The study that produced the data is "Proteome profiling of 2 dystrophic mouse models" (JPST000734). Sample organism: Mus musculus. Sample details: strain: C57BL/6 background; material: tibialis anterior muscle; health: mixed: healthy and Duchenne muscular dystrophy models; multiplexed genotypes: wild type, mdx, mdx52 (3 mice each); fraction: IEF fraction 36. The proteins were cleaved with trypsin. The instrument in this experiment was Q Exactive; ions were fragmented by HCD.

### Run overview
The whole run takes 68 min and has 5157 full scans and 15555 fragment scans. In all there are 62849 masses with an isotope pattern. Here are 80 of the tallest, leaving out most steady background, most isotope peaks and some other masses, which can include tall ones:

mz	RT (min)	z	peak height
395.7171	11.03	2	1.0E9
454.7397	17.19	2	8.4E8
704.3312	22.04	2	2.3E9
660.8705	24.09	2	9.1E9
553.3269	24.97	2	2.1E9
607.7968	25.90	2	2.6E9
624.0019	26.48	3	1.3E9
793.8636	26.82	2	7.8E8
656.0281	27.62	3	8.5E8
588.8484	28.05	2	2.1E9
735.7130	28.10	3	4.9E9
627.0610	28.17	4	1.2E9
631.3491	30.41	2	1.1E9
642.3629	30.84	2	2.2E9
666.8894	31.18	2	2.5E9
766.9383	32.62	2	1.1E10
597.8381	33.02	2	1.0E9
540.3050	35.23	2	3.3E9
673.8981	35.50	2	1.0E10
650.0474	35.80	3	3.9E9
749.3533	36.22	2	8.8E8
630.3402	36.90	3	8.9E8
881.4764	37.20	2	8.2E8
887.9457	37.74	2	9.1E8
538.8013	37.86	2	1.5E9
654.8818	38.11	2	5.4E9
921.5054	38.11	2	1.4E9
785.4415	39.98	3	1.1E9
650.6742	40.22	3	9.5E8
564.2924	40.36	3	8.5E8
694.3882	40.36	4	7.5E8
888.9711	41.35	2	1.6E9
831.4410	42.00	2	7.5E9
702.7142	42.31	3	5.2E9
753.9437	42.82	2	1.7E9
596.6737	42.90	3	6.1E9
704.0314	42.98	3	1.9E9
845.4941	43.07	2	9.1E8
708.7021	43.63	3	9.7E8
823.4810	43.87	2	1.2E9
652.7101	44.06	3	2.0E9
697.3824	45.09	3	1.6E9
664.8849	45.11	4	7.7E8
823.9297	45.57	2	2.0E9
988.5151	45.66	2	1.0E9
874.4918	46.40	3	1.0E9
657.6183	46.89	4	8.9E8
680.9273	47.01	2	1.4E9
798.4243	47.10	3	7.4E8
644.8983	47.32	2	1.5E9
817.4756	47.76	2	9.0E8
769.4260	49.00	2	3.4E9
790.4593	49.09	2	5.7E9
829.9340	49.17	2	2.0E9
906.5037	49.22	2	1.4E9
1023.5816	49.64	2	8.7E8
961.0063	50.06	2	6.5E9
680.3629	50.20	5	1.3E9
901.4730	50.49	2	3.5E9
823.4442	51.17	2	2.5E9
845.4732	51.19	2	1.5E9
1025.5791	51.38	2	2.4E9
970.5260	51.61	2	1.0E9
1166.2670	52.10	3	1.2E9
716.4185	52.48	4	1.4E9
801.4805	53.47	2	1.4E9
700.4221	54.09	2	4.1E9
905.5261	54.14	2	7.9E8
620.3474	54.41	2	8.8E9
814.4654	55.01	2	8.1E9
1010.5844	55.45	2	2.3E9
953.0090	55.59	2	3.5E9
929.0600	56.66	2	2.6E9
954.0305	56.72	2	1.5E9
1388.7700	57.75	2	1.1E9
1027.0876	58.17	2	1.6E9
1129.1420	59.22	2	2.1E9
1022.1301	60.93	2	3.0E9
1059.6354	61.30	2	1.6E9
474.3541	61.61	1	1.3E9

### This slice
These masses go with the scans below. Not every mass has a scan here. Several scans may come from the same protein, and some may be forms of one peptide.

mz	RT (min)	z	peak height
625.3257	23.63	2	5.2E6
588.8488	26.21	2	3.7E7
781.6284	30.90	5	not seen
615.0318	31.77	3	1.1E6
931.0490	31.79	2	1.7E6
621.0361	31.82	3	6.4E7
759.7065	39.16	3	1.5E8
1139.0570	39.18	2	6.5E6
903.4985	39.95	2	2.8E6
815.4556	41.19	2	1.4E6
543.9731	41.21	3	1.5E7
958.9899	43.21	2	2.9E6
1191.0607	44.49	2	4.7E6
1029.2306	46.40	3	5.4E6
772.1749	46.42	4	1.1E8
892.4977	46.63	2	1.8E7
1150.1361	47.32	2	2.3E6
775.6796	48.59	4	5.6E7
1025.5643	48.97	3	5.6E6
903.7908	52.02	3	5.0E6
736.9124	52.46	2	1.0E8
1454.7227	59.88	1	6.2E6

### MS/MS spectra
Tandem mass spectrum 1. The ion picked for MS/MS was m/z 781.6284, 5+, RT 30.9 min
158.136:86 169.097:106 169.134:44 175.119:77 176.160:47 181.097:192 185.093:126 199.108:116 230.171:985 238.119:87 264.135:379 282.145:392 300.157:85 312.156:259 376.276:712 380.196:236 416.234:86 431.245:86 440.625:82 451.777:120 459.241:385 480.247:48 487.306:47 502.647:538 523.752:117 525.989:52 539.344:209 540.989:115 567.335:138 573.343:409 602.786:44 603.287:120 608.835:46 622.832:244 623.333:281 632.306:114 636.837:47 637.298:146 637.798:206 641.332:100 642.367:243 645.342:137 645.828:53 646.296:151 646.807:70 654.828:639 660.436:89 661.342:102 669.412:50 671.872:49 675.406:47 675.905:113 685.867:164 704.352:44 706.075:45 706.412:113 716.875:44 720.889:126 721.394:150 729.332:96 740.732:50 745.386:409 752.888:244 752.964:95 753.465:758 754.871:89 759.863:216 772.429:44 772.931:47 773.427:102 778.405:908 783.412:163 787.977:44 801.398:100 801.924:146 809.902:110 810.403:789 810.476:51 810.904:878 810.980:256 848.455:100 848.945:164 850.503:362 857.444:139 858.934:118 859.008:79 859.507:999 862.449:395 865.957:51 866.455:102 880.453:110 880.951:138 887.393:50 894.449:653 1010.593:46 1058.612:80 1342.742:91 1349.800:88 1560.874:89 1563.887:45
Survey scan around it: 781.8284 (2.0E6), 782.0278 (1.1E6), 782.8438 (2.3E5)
Proposed peptides: {"(+229.16)-GGDM(+15.99)SEEK(+229.16)PVDPAPTTVPDGENK(+229.16)K(+229.16)DK(+229.16) picked at isotope +1": "very likely"}
From: Thioredoxin-related transmembrane protein 2 (Tmx2, Q9D710)
Assigned peaks: 230.171 is tag ion, 282.145 is internal PTT-H2O, 300.157 is internal PTT, 312.156 is internal PVD, 376.276 is y1, 431.245 is a3, 440.625 is y5³⁺, 459.241 is b3, 480.247 is internal PVDPA, 502.647 is y7³⁺, 540.989 is y8³⁺, 573.343 is y9³⁺, 645.828 is b8-H2O²⁺, 654.828 is b8²⁺, 660.436 is y5²⁺, 669.412 is internal K(+229.16)PVD, 706.075 is y13³⁺, 706.412 is y13³⁺ iso1, 752.888 is b10²⁺, 753.465 is y7²⁺, 801.398 is b11-H2O²⁺, 810.403 is b11²⁺, 810.904 is b11²⁺ iso1, 810.980 is y8²⁺, 850.503 is y9-H2O²⁺, 858.934 is b12²⁺, 859.507 is y9²⁺, 887.393 is b7-CH4SO, 894.449 is b13²⁺, 1058.612 is y13²⁺

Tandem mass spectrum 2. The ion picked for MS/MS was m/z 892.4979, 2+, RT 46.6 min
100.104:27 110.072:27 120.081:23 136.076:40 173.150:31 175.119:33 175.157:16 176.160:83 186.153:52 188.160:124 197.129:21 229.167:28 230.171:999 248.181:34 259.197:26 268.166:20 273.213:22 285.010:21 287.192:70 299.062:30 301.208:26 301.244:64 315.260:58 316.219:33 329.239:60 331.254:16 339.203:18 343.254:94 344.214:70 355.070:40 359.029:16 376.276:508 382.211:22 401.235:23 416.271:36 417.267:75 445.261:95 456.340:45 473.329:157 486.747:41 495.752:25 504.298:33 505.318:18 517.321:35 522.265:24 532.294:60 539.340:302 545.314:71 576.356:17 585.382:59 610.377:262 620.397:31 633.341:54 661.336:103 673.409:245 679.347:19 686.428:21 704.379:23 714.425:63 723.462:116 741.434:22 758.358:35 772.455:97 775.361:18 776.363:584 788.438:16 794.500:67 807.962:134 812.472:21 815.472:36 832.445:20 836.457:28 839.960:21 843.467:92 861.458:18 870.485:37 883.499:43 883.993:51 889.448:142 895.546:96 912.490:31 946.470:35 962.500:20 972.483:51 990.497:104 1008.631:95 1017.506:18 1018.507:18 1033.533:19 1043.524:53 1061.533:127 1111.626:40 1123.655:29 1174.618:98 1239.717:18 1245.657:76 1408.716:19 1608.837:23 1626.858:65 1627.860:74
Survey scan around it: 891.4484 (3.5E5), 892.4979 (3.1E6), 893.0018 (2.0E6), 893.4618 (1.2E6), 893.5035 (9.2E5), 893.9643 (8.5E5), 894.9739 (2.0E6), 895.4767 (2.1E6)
Proposed peptides: {"(+229.16)-GGTSEDITALAYK(+229.16)": "near certain"}
From: Complement component C8 beta chain (C8b, Q8BH35)
Assigned peaks: 136.076 is imm(Y), 230.171 is tag ion, 259.197 is a1, 287.192 is b1, 316.219 is a2, 344.214 is b2, 376.276 is y1, 417.267 is a3, 445.261 is b3, 504.298 is a4, 532.294 is b4, 539.340 is y2, 610.377 is y3, 633.341 is a5, 661.336 is b5, 723.462 is y4, 758.358 is b6-H2O, 776.363 is b6, 794.500 is y5, 861.458 is a7, 883.499 is precursor-H2O²⁺, 883.993 is precursor-H2O²⁺ iso1, 889.448 is b7, 895.546 is y6, 962.500 is a8, 972.483 is b8-H2O, 990.497 is b8, 1008.631 is y7, 1033.533 is a9, 1043.524 is b9-H2O, 1061.533 is b9, 1123.655 is y8, 1174.618 is b10, 1245.657 is b11, 1408.716 is b12

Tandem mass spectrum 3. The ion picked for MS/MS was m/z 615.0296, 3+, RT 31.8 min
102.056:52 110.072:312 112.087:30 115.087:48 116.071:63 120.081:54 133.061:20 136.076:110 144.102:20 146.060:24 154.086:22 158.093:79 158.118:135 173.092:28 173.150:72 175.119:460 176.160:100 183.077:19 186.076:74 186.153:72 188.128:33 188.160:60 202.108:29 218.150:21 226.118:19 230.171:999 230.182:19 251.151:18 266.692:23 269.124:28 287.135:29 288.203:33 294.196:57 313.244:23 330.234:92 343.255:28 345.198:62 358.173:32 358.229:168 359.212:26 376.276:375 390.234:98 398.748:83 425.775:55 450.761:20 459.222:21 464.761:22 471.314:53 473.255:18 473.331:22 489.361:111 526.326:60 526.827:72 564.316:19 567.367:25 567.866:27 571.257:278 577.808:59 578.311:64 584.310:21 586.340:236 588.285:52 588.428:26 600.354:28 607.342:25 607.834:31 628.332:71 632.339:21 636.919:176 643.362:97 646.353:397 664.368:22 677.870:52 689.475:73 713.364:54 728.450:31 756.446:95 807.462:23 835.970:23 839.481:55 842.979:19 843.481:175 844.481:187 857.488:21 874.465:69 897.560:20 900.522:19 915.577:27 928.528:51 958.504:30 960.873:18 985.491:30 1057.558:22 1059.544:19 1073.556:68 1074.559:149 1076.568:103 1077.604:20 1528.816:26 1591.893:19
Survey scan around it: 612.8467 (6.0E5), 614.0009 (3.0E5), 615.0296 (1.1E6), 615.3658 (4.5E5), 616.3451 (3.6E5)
Proposed peptides: {"(+229.16)-ED(-18.01)DK(+229.16)PETVIK(+229.16)": "toss-up", "(+229.16)-EDD(-18.01)K(+229.16)PETVIK(+229.16)": "toss-up"}
From: GTP:AMP phosphotransferase AK3, mitochondrial (Ak3, Q9WTP7)
Assigned peaks (top candidate): 102.056 is imm(E), 230.171 is tag ion, 359.212 is b1, 376.276 is y1, 464.761 is b4²⁺, 489.361 is y2, 571.257 is b3, 577.808 is b6²⁺, 578.311 is b6²⁺ iso1, 588.428 is y3, 628.332 is b7²⁺, 636.919 is y7²⁺, 677.870 is b8²⁺, 689.475 is y4, 897.560 is y6-H2O, 915.577 is y6

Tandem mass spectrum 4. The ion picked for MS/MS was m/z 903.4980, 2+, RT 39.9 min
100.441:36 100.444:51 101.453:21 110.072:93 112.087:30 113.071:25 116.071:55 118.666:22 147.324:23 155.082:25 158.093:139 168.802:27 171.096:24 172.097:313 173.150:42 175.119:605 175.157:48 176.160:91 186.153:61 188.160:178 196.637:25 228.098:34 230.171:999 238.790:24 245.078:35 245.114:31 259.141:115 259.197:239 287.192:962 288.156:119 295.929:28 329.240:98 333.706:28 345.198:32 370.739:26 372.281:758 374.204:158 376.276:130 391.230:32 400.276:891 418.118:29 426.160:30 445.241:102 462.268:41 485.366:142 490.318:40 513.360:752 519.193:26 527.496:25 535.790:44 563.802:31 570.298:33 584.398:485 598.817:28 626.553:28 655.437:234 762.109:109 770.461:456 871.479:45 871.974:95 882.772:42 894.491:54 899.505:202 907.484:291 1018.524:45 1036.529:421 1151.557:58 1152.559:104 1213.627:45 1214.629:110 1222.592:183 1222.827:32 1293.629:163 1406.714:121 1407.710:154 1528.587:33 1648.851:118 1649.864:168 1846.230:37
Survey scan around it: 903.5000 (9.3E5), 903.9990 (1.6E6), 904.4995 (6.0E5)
Proposed peptides: unidentified

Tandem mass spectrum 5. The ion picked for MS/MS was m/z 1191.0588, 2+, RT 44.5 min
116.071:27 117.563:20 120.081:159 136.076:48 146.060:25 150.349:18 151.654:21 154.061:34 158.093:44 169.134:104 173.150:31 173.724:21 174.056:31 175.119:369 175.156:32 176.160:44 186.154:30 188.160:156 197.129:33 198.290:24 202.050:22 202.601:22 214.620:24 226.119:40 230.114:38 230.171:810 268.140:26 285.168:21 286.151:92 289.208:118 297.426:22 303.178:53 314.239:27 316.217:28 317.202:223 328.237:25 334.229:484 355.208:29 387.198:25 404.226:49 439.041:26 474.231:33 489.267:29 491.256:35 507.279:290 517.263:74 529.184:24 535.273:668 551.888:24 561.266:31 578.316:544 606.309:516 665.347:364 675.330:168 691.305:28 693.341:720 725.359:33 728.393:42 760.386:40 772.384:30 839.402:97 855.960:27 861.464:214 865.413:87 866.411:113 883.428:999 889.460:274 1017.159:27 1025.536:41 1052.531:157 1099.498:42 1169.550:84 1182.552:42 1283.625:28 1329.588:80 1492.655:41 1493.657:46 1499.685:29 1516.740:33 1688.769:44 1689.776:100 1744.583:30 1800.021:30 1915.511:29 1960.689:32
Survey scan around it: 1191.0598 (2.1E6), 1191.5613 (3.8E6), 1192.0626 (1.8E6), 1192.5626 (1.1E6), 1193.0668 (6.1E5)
Proposed peptides: {"(+229.16)-SW(+31.99)ASPVYTETDGTFSSTQR": "very likely"}
From: LIM domain only 7 (Lmo7, A0AAQ4VMW3)
Assigned peaks: 120.081 is imm(F), 136.076 is imm(Y), 158.093 is y1-NH3, 169.134 is internal PV-CO, 175.119 is y1, 197.129 is internal PV, 230.114 is internal TQ, 230.171 is tag ion, 285.168 is y2-H2O, 286.151 is y2-NH3, 289.208 is a1, 303.178 is y2, 317.202 is b1, 387.198 is y3-NH3, 404.226 is y3, 474.231 is y4-NH3, 491.256 is y4, 507.279 is a2, 517.263 is b2-H2O, 535.273 is b2, 561.266 is y5-NH3, 578.316 is a3, 606.309 is b3, 665.347 is a4, 675.330 is b4-H2O, 693.341 is b4, 725.359 is y6, 772.384 is b5-H2O, 861.464 is a6, 865.413 is y8-H2O, 883.428 is y8, 889.460 is b6, 1052.531 is b7, 1099.498 is y10, 1182.552 is precursor-NH3²⁺, 1329.588 is y12, 1492.655 is y13, 1493.657 is y13 iso1, 1688.769 is y15

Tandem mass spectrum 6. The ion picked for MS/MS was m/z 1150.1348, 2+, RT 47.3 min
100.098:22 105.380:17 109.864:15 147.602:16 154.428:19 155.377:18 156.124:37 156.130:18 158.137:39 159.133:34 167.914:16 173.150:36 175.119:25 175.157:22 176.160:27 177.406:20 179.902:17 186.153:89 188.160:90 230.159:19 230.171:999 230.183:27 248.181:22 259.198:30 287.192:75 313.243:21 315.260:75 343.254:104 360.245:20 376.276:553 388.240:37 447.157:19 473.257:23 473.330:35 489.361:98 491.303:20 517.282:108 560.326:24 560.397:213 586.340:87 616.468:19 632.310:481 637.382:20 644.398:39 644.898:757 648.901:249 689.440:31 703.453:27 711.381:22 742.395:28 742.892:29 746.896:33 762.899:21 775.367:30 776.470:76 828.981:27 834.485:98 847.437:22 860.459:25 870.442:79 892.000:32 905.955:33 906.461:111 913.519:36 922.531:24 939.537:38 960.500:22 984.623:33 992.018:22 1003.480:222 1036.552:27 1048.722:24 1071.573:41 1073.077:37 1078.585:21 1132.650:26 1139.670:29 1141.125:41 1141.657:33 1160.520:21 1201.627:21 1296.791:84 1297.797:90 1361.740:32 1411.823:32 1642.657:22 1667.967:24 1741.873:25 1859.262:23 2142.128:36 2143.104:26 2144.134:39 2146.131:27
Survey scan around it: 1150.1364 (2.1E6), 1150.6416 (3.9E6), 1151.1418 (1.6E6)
Proposed peptides: {"(+229.16)-GTEDE(+14.02)LDK(+229.16)YSEALK(+229.16)": "very likely"}
From: Tropomyosin alpha-1 chain (Tpm1, P58771) (or a close relative)
Assigned peaks: 230.171 is tag ion, 259.198 is a1, 287.192 is b1, 360.245 is a2, 376.276 is y1, 388.240 is b2, 489.361 is y2, 517.282 is b3, 560.397 is y3, 632.310 is b4, 648.901 is y7²⁺, 689.440 is y4, 775.367 is b5, 776.470 is y5, 834.485 is y10²⁺, 870.442 is b11²⁺, 892.000 is y11²⁺, 905.955 is b12²⁺, 939.537 is y6, 1003.480 is b7, 1141.125 is precursor-H2O²⁺, 1296.791 is y7, 1297.797 is y7 iso1, 1411.823 is y8, 1667.967 is y10

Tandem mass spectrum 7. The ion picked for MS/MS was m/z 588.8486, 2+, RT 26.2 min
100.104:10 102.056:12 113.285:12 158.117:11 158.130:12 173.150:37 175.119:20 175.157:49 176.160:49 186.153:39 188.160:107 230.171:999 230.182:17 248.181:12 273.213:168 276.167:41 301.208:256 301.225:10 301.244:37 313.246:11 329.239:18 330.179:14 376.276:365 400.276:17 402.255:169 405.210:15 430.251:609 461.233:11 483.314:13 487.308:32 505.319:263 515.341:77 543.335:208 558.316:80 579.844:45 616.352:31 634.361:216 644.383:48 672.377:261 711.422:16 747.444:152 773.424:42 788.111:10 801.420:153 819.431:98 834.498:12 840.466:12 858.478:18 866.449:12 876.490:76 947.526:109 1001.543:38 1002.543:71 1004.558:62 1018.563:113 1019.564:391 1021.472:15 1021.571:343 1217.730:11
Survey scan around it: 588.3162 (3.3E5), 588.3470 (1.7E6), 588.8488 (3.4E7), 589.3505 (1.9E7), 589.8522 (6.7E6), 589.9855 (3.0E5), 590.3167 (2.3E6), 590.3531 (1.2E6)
Proposed peptides: {"(+229.16)-ATLEEARR picked at isotope +2": "likely", "(+229.16)-ATLRTTER": "long shot"}
From: Puromycin-sensitive aminopeptidase (Npepps, Q11011), if the peptide is right
Assigned peaks (top candidate): 102.056 is imm(E), 175.119 is y1, 230.171 is tag ion, 273.213 is a1, 301.208 is b1, 402.255 is b2, 515.341 is b3, 644.383 is b4, 773.424 is b5

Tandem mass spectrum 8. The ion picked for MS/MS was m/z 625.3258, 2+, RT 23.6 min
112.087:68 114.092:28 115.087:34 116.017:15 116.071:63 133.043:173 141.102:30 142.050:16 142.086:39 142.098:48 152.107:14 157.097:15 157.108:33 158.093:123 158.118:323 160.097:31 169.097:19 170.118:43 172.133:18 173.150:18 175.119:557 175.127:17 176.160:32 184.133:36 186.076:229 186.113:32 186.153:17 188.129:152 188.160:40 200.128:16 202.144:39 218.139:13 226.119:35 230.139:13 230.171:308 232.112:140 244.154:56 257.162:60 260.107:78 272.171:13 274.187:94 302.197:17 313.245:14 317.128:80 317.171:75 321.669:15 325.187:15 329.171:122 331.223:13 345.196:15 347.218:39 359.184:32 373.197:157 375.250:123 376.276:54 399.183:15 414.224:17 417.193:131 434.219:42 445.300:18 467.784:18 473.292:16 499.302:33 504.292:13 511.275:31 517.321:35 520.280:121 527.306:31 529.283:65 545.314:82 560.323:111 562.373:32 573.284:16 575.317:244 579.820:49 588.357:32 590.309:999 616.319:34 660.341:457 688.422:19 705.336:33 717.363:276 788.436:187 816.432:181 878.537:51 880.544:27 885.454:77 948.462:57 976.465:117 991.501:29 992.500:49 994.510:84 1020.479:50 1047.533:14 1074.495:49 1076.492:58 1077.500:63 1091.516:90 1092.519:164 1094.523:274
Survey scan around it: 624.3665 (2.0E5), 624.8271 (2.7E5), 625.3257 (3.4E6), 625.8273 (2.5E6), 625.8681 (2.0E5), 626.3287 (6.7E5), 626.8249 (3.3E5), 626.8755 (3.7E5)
Proposed peptides: {"(+229.16)-SK(+100.02)DGVC(+57.02)VR": "very likely"}
From: Puromycin-sensitive aminopeptidase (Npepps, Q11011)
Assigned peaks: 112.087 is imm(R-NH3), 133.043 is imm(C(cam)), 157.108 is y1-H2O, 158.093 is y1-NH3, 175.119 is y1, 230.171 is tag ion, 257.162 is y2-NH3, 274.187 is y2, 317.128 is internal GVC(+57.02), 359.184 is b4²⁺, 417.193 is y3-NH3, 434.219 is y3, 517.321 is a2, 527.306 is b2-H2O, 545.314 is b2, 573.284 is y5-NH3, 590.309 is y5, 616.319 is precursor-H2O²⁺, 660.341 is b3, 705.336 is y6, 717.363 is b4, 788.436 is a5, 816.432 is b5, 948.462 is a6, 976.465 is b6

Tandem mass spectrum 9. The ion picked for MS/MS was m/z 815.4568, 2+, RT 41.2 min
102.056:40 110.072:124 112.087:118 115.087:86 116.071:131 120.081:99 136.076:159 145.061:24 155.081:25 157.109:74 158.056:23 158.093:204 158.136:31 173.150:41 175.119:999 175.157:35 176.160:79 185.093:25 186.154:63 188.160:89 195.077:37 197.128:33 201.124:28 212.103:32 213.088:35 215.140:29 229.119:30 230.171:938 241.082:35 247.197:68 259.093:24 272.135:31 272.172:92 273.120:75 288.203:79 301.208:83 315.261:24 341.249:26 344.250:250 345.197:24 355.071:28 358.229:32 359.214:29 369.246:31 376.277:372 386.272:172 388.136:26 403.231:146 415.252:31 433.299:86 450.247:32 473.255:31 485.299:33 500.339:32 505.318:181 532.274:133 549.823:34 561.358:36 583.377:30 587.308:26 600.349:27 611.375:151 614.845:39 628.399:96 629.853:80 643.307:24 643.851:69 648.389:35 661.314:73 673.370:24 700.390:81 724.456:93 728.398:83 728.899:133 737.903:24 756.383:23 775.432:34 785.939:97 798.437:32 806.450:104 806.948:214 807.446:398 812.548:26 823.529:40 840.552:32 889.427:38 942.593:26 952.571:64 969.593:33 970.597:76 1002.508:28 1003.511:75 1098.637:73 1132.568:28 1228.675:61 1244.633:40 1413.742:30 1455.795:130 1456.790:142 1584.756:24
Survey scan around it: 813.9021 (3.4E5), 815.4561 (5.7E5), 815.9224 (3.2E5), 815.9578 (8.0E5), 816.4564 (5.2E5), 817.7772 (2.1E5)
Proposed peptides: {"(+229.16)-RIQ(+0.98)LVEEELDR": "likely"}
From: Tropomyosin alpha-1 chain (Tpm1, P58771) (or a close relative), if the peptide is right
Assigned peaks: 102.056 is imm(E), 112.087 is imm(R-NH3), 157.109 is y1-H2O, 158.093 is y1-NH3, 175.119 is y1, 230.171 is tag ion, 272.135 is y2-H2O, 273.120 is y2-NH3, 386.272 is b1, 388.136 is internal EEE, 403.231 is y3, 485.299 is b6²⁺, 532.274 is y4, 549.823 is b7²⁺, 611.375 is b3-NH3, 628.399 is b3, 643.307 is y5-H2O, 661.314 is y5, 724.456 is b4-NH3, 728.398 is b10²⁺, 728.899 is b10²⁺ iso1, 806.450 is precursor-H2O²⁺, 806.948 is precursor-NH3²⁺, 807.446 is precursor-NH3²⁺ iso1, 823.529 is b5-NH3, 840.552 is b5, 889.427 is y7, 952.571 is b6-NH3, 969.593 is b6, 1002.508 is y8, 1098.637 is b7, 1244.633 is y10, 1455.795 is b10, 1456.790 is b10 iso1

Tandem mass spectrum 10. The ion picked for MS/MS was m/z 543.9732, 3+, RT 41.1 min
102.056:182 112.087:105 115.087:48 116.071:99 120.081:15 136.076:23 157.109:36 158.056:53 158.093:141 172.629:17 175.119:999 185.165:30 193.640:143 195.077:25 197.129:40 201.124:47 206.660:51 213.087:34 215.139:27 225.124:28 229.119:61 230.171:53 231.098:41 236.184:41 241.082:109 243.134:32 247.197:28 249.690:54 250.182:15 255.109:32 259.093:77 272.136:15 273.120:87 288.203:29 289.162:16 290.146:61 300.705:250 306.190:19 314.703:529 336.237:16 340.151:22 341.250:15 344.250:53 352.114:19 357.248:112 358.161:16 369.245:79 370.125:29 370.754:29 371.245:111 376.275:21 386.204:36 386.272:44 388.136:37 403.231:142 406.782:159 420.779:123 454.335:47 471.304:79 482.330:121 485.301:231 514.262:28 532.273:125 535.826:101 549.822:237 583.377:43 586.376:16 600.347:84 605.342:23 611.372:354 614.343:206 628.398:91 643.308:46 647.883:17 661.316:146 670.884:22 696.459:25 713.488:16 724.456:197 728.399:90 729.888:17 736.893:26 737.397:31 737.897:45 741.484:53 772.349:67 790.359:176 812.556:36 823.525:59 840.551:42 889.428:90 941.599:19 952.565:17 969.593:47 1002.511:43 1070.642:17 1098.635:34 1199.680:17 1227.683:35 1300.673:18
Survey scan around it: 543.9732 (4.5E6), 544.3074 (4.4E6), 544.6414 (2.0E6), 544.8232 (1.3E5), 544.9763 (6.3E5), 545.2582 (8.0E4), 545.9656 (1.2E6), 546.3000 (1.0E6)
Proposed peptides: {"(+229.16)-RIQ(+0.98)LVEEELDR": "near certain"}
From: Tropomyosin alpha-1 chain (Tpm1, P58771) (or a close relative)
Assigned peaks: 102.056 is imm(E), 112.087 is imm(R-NH3), 157.109 is y1-H2O, 158.093 is y1-NH3, 175.119 is y1, 193.640 is b1²⁺, 201.124 is internal VE-CO, 215.139 is internal IQ(+0.98)-CO, 229.119 is internal VE, 230.171 is tag ion, 231.098 is internal EE-CO, 241.082 is internal EE-H2O, 243.134 is internal IQ(+0.98), 250.182 is b2²⁺, 259.093 is internal EE, 272.136 is y2-H2O, 273.120 is y2-NH3, 290.146 is y2, 306.190 is b3-NH3²⁺, 314.703 is b3²⁺, 340.151 is internal VEE-H2O, 358.161 is internal VEE, 370.125 is internal EEE-H2O, 371.245 is b4²⁺, 386.204 is y3-NH3, 386.272 is b1, 388.136 is internal EEE, 403.231 is y3, 420.779 is b5²⁺, 482.330 is b2-NH3, 485.301 is b6²⁺, 514.262 is y4-H2O, 532.273 is y4, 549.822 is b7²⁺, 605.342 is b8-H2O²⁺, 611.372 is b3-NH3, 614.343 is b8²⁺, 628.398 is b3, 643.308 is y5-H2O, 661.316 is y5, 670.884 is b9²⁺, 713.488 is a4, 724.456 is b4-NH3, 728.399 is b10²⁺, 741.484 is b4, 772.349 is y6-H2O, 790.359 is y6, 812.556 is a5, 823.525 is b5-NH3, 840.551 is b5, 889.428 is y7, 941.599 is a6, 952.565 is b6-NH3, 969.593 is b6, 1002.511 is y8, 1070.642 is a7, 1098.635 is b7, 1199.680 is a8, 1227.683 is b8

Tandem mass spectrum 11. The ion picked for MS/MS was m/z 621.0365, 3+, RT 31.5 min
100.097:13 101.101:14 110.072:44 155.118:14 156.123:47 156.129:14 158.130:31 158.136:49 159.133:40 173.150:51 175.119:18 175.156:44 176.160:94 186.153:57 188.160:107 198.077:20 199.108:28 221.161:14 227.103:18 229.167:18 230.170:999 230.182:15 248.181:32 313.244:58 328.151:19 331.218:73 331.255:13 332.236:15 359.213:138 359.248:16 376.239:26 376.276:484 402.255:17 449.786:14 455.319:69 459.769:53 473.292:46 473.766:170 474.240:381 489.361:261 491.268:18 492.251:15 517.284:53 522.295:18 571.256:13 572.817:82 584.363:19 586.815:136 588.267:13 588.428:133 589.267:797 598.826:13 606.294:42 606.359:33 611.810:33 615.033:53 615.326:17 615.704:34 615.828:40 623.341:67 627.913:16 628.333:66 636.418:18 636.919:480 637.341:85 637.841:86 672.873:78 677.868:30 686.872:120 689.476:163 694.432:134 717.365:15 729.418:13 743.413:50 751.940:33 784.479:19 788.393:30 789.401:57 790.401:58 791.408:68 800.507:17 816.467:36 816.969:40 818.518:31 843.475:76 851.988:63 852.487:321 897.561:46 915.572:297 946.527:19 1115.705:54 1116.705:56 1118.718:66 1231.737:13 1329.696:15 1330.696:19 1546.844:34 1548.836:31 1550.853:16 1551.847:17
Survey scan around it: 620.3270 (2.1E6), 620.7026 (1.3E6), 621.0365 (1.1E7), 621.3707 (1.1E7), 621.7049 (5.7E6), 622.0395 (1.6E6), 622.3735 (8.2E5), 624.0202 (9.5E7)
Proposed peptides: {"(+229.16)-EDDK(+229.16)PETVIK(+229.16)": "near certain"}
From: GTP:AMP phosphotransferase AK3, mitochondrial (Ak3, Q9WTP7)
Assigned peaks: 199.108 is internal PE-CO, 227.103 is internal PE, 230.170 is tag ion, 328.151 is internal PET, 331.218 is a1, 359.213 is b1, 359.248 is y1-NH3, 376.276 is y1, 455.319 is internal K(+229.16)P, 473.292 is internal DK(+229.16), 473.766 is b4²⁺, 474.240 is b2, 489.361 is y2, 522.295 is b5²⁺, 571.256 is b3-H2O, 584.363 is internal K(+229.16)PE, 586.815 is b6²⁺, 588.428 is y3, 589.267 is b3, 615.033 is precursor-H2O³⁺, 627.913 is y7-H2O²⁺, 628.333 is b7-H2O²⁺, 636.919 is y7²⁺, 637.341 is b7²⁺, 637.841 is b7²⁺ iso1, 677.868 is b8-H2O²⁺, 686.872 is b8²⁺, 689.476 is y4, 694.432 is y8²⁺, 743.413 is b9²⁺, 751.940 is y9²⁺, 800.507 is y5-H2O, 818.518 is y5, 897.561 is y6-H2O, 915.572 is y6, 946.527 is b4

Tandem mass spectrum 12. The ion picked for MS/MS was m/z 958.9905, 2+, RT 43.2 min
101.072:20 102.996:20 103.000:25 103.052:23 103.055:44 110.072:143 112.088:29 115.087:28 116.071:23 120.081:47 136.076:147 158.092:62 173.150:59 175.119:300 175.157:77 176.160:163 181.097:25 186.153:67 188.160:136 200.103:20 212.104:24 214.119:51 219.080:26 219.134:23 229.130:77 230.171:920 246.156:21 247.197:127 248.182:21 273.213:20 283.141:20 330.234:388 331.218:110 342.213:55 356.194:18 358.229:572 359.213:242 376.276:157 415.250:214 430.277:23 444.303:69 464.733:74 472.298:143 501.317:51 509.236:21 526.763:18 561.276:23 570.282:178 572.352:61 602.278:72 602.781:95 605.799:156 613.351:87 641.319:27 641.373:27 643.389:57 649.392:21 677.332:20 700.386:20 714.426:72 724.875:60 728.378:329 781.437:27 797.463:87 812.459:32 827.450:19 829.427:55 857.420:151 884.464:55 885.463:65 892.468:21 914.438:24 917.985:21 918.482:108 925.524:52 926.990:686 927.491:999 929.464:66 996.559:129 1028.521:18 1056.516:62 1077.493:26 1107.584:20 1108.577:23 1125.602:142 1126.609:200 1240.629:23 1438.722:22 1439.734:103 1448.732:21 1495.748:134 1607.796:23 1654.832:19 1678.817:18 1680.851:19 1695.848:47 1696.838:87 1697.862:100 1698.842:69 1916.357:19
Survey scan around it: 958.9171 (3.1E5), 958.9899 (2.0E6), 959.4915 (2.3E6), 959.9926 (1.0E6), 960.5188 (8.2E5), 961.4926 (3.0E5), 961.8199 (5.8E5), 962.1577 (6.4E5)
Proposed peptides: {"(+229.16)-QGPTDEAQM(+15.99)AAAAALAR": "near certain"}
From: UBX domain-containing protein 6 (Ubxn6, Q99PL6)
Assigned peaks: 101.072 is imm(Q), 112.088 is imm(R-NH3), 158.092 is y1-NH3, 175.119 is y1, 214.119 is internal AAA, 229.130 is y2-NH3, 230.171 is tag ion, 246.156 is y2, 330.234 is a1, 342.213 is y3-NH3, 358.229 is b1, 415.250 is b2, 430.277 is y4, 501.317 is y5, 572.352 is y6, 613.351 is b4, 643.389 is y7, 700.386 is a5, 714.426 is y8, 728.378 is b5, 797.463 is y9-CH4SO, 829.427 is a6, 857.420 is b6, 925.524 is y10-CH4SO, 926.990 is precursor-CH4SO²⁺, 927.491 is precursor-CH4SO²⁺ iso1, 996.559 is y11-CH4SO, 1028.521 is a8, 1056.516 is b8, 1125.602 is y12-CH4SO, 1240.629 is y13-CH4SO, 1438.722 is y15-CH4SO, 1495.748 is y16-CH4SO

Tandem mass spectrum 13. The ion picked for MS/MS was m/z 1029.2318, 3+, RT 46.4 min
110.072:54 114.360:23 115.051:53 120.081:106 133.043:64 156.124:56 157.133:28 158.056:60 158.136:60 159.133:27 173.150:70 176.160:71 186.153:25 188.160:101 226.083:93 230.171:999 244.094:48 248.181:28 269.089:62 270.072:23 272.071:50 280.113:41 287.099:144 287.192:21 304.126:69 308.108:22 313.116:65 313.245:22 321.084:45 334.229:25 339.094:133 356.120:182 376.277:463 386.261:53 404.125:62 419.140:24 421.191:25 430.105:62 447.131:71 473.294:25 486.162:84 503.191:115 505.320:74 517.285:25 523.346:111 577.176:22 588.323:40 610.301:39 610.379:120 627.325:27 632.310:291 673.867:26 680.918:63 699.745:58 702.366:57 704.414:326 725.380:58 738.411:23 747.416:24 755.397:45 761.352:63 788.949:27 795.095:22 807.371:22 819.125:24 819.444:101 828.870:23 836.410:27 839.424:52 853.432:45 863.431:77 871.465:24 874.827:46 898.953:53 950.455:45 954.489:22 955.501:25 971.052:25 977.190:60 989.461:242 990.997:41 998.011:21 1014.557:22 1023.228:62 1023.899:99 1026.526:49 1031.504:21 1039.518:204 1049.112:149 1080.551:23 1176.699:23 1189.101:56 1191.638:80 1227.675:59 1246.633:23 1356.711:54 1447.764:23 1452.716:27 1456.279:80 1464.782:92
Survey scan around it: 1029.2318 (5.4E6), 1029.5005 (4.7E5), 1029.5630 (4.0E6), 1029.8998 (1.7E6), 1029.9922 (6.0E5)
Against scan 6, the neutral mass is about 786.42 Da heavier. Shared peaks include that scan's b1, b3, b4 and y1. Shifted by that mass, divided by the ion's charge: scan 6's y10²⁺ to 1227.675 (y15²⁺ here).
Proposed peptides: {"(+229.16)-GTEDELDK(+229.16)YSEALK(+229.16)DAQEK(+229.16)": "near certain"}
From: Tropomyosin alpha-1 chain (Tpm1, P58771) (or a close relative)
Assigned peaks: 230.171 is tag ion, 287.192 is b1, 376.277 is y1, 505.320 is y2, 517.285 is b3, 632.310 is b4, 673.867 is b8²⁺, 680.918 is y8²⁺, 704.414 is y4, 755.397 is b9²⁺, 761.352 is b5, 788.949 is y10²⁺, 819.444 is y5, 863.431 is b11²⁺, 898.953 is b12²⁺, 955.501 is b13²⁺, 989.461 is b7, 1023.228 is precursor-H2O³⁺, 1049.112 is y12²⁺, 1176.699 is y6, 1191.638 is b15²⁺, 1227.675 is y15²⁺

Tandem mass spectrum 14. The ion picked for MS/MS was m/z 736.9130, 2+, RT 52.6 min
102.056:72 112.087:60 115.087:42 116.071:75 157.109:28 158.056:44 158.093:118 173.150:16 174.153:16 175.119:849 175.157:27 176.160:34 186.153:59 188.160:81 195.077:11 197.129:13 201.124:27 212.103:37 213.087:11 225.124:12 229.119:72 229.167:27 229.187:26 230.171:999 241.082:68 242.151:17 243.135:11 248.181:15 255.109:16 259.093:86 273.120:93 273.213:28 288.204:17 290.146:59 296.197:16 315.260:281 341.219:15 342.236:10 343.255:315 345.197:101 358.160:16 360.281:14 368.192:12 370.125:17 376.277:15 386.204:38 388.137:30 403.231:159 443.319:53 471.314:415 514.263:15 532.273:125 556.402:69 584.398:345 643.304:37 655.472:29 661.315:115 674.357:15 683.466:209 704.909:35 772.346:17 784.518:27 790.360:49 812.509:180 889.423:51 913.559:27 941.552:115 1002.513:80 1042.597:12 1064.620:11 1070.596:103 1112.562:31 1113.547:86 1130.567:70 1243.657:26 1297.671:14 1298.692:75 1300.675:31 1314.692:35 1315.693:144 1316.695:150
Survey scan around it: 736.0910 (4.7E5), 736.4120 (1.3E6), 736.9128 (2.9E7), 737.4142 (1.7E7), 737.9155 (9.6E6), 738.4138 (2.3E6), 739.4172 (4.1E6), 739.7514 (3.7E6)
Against scan 10, the neutral mass is about 157.09 Da lighter. Recurring here: that scan's y1, y2, y3, y4, y5, y6, y7 and y8. Moved by the same mass: that scan's b3 to 471.314 (b2 here), b4 to 584.398 (b3 here), b5 to 683.466 (b4 here), b6 to 812.509 (b5 here), b7 to 941.552 (b6 here).
Proposed peptides: {"(+229.16)-IQLVEEELDR": "near certain"}
From: Tropomyosin alpha-1 chain (Tpm1, P58771) (or a close relative)
Assigned peaks: 102.056 is imm(E), 112.087 is imm(R-NH3), 157.109 is y1-H2O, 158.093 is y1-NH3, 175.119 is y1, 201.124 is internal VE-CO, 225.124 is internal EL-H2O, 229.119 is internal VE, 230.171 is tag ion, 241.082 is internal EE-H2O, 242.151 is internal QL, 243.135 is internal EL, 259.093 is internal EE, 273.120 is y2-NH3, 290.146 is y2, 315.260 is a1, 341.219 is internal QLV, 343.255 is b1, 358.160 is internal VEE, 370.125 is internal EEE-H2O, 386.204 is y3-NH3, 388.137 is internal EEE, 403.231 is y3, 443.319 is a2, 471.314 is b2, 514.263 is y4-H2O, 532.273 is y4, 556.402 is a3, 584.398 is b3, 643.304 is y5-H2O, 655.472 is a4, 661.315 is y5, 683.466 is b4, 772.346 is y6-H2O, 784.518 is a5, 790.360 is y6, 812.509 is b5, 889.423 is y7, 913.559 is a6, 941.552 is b6, 1002.513 is y8, 1042.597 is a7, 1070.596 is b7, 1112.562 is y9-H2O, 1113.547 is y9-NH3, 1130.567 is y9

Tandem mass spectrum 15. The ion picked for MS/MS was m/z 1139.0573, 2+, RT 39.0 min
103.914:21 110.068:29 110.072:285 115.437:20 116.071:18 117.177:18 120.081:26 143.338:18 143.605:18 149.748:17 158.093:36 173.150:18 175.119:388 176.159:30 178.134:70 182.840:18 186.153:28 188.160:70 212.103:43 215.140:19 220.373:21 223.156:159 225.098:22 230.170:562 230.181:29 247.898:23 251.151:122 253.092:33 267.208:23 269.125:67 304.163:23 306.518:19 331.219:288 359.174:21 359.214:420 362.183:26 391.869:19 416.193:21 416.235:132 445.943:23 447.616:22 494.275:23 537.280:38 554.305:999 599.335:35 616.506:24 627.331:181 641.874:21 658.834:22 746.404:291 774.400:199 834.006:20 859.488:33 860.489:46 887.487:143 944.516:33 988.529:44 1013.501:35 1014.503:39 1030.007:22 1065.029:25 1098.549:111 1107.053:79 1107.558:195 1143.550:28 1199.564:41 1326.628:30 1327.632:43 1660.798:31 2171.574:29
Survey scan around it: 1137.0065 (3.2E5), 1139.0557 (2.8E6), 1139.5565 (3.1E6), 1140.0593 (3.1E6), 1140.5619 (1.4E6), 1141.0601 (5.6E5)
Proposed peptides: {"(+229.16)-EGPNFITM(+15.99)EGTVSDHIER": "near certain"}
From: Phosphorylase b kinase regulatory subunit beta (Phkb, Q7TSH2)
Assigned peaks: 110.072 is imm(H), 120.081 is imm(F), 158.093 is y1-NH3, 175.119 is y1, 212.103 is internal PN, 215.140 is internal IT, 223.156 is internal HI-CO, 225.098 is internal DH-CO, 230.170 is tag ion, 251.151 is internal HI, 253.092 is internal DH, 269.125 is internal GPN, 304.163 is y2, 331.219 is a1, 359.174 is internal PNF, 359.214 is b1, 416.193 is internal GPNF, 416.235 is b2, 537.280 is y4-NH3, 554.305 is y4, 599.335 is a4, 627.331 is b4, 746.404 is a5, 774.400 is b5, 859.488 is a6, 887.487 is b6, 988.529 is b7, 1013.501 is y9, 1014.503 is y9 iso1, 1107.053 is precursor-CH4SO²⁺, 1107.558 is precursor-CH4SO²⁺ iso1, 1326.628 is y12-CH4SO, 1327.632 is y12-CH4SO iso1

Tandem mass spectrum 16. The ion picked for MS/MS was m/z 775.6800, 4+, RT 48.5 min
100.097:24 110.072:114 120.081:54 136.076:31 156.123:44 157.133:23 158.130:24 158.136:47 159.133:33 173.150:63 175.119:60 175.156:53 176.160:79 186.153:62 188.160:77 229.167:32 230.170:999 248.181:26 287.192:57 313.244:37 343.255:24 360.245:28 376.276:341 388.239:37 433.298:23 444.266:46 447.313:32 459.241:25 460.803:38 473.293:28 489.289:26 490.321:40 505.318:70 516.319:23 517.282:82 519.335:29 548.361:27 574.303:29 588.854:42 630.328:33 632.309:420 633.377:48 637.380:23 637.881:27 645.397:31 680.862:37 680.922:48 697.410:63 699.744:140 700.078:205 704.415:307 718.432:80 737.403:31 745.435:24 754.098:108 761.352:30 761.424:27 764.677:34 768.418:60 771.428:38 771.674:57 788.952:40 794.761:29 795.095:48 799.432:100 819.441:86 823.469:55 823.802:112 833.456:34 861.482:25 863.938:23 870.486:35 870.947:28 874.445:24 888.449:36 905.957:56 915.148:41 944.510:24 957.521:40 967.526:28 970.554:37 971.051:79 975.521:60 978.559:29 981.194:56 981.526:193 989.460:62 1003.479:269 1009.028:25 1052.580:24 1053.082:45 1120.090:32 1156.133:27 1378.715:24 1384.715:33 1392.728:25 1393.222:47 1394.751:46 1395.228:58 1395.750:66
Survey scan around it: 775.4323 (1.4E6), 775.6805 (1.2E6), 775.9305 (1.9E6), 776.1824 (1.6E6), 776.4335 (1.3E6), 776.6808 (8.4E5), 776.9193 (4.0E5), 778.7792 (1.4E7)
Proposed peptides: no peptide assigned

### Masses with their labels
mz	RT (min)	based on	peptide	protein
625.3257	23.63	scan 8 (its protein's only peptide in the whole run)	(+229.16)-SK(+100.02)DGVC(+57.02)VR	Npepps (rests on one peptide)
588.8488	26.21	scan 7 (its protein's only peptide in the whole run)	(+229.16)-ATLEEARR picked at isotope +2 (uncertain)	Npepps, if the peptide is right (rests on one peptide)
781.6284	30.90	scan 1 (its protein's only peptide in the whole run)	(+229.16)-GGDM(+15.99)SEEK(+229.16)PVDPAPTTVPDGENK(+229.16)K(+229.16)DK(+229.16) picked at isotope +1	Tmx2 (rests on one peptide)
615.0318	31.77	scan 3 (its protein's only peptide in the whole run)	(+229.16)-ED(-18.01)DK(+229.16)PETVIK(+229.16) (site uncertain)	Ak3 (rests on one peptide)
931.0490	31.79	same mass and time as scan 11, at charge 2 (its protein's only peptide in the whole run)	(+229.16)-EDDK(+229.16)PETVIK(+229.16)	Ak3 (rests on one peptide)
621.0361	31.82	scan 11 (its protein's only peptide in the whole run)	(+229.16)-EDDK(+229.16)PETVIK(+229.16)	Ak3 (rests on one peptide)
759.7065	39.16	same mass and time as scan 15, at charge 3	(+229.16)-EGPNFITM(+15.99)EGTVSDHIER	Phkb
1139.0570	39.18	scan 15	(+229.16)-EGPNFITM(+15.99)EGTVSDHIER	Phkb
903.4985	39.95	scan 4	not assigned	-
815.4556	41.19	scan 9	(+229.16)-RIQ(+0.98)LVEEELDR (uncertain)	Tpm1 (or a close relative), if the peptide is right
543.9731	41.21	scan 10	(+229.16)-RIQ(+0.98)LVEEELDR	Tpm1 (or a close relative)
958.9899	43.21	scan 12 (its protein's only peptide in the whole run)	(+229.16)-QGPTDEAQM(+15.99)AAAAALAR	Ubxn6 (rests on one peptide)
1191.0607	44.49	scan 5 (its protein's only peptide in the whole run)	(+229.16)-SW(+31.99)ASPVYTETDGTFSSTQR	Lmo7 (rests on one peptide)
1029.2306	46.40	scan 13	(+229.16)-GTEDELDK(+229.16)YSEALK(+229.16)DAQEK(+229.16)	Tpm1 (or a close relative)
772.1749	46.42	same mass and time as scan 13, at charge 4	(+229.16)-GTEDELDK(+229.16)YSEALK(+229.16)DAQEK(+229.16)	Tpm1 (or a close relative)
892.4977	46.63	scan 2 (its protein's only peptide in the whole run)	(+229.16)-GGTSEDITALAYK(+229.16)	C8b (rests on one peptide)
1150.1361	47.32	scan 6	(+229.16)-GTEDE(+14.02)LDK(+229.16)YSEALK(+229.16)	Tpm1 (or a close relative)
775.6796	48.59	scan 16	not assigned	-
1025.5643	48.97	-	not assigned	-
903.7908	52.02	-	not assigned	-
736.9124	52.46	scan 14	(+229.16)-IQLVEEELDR	Tpm1 (or a close relative)
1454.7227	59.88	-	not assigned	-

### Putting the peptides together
- Scans 6, 10, 13 and 14: 4 peptides of Tropomyosin alpha-1 chain (Tpm1, P58771). These scans cover residues 52-70 and 91-101 of its 284 residues. Each could also come from a close relative. Scan 9 may belong here too.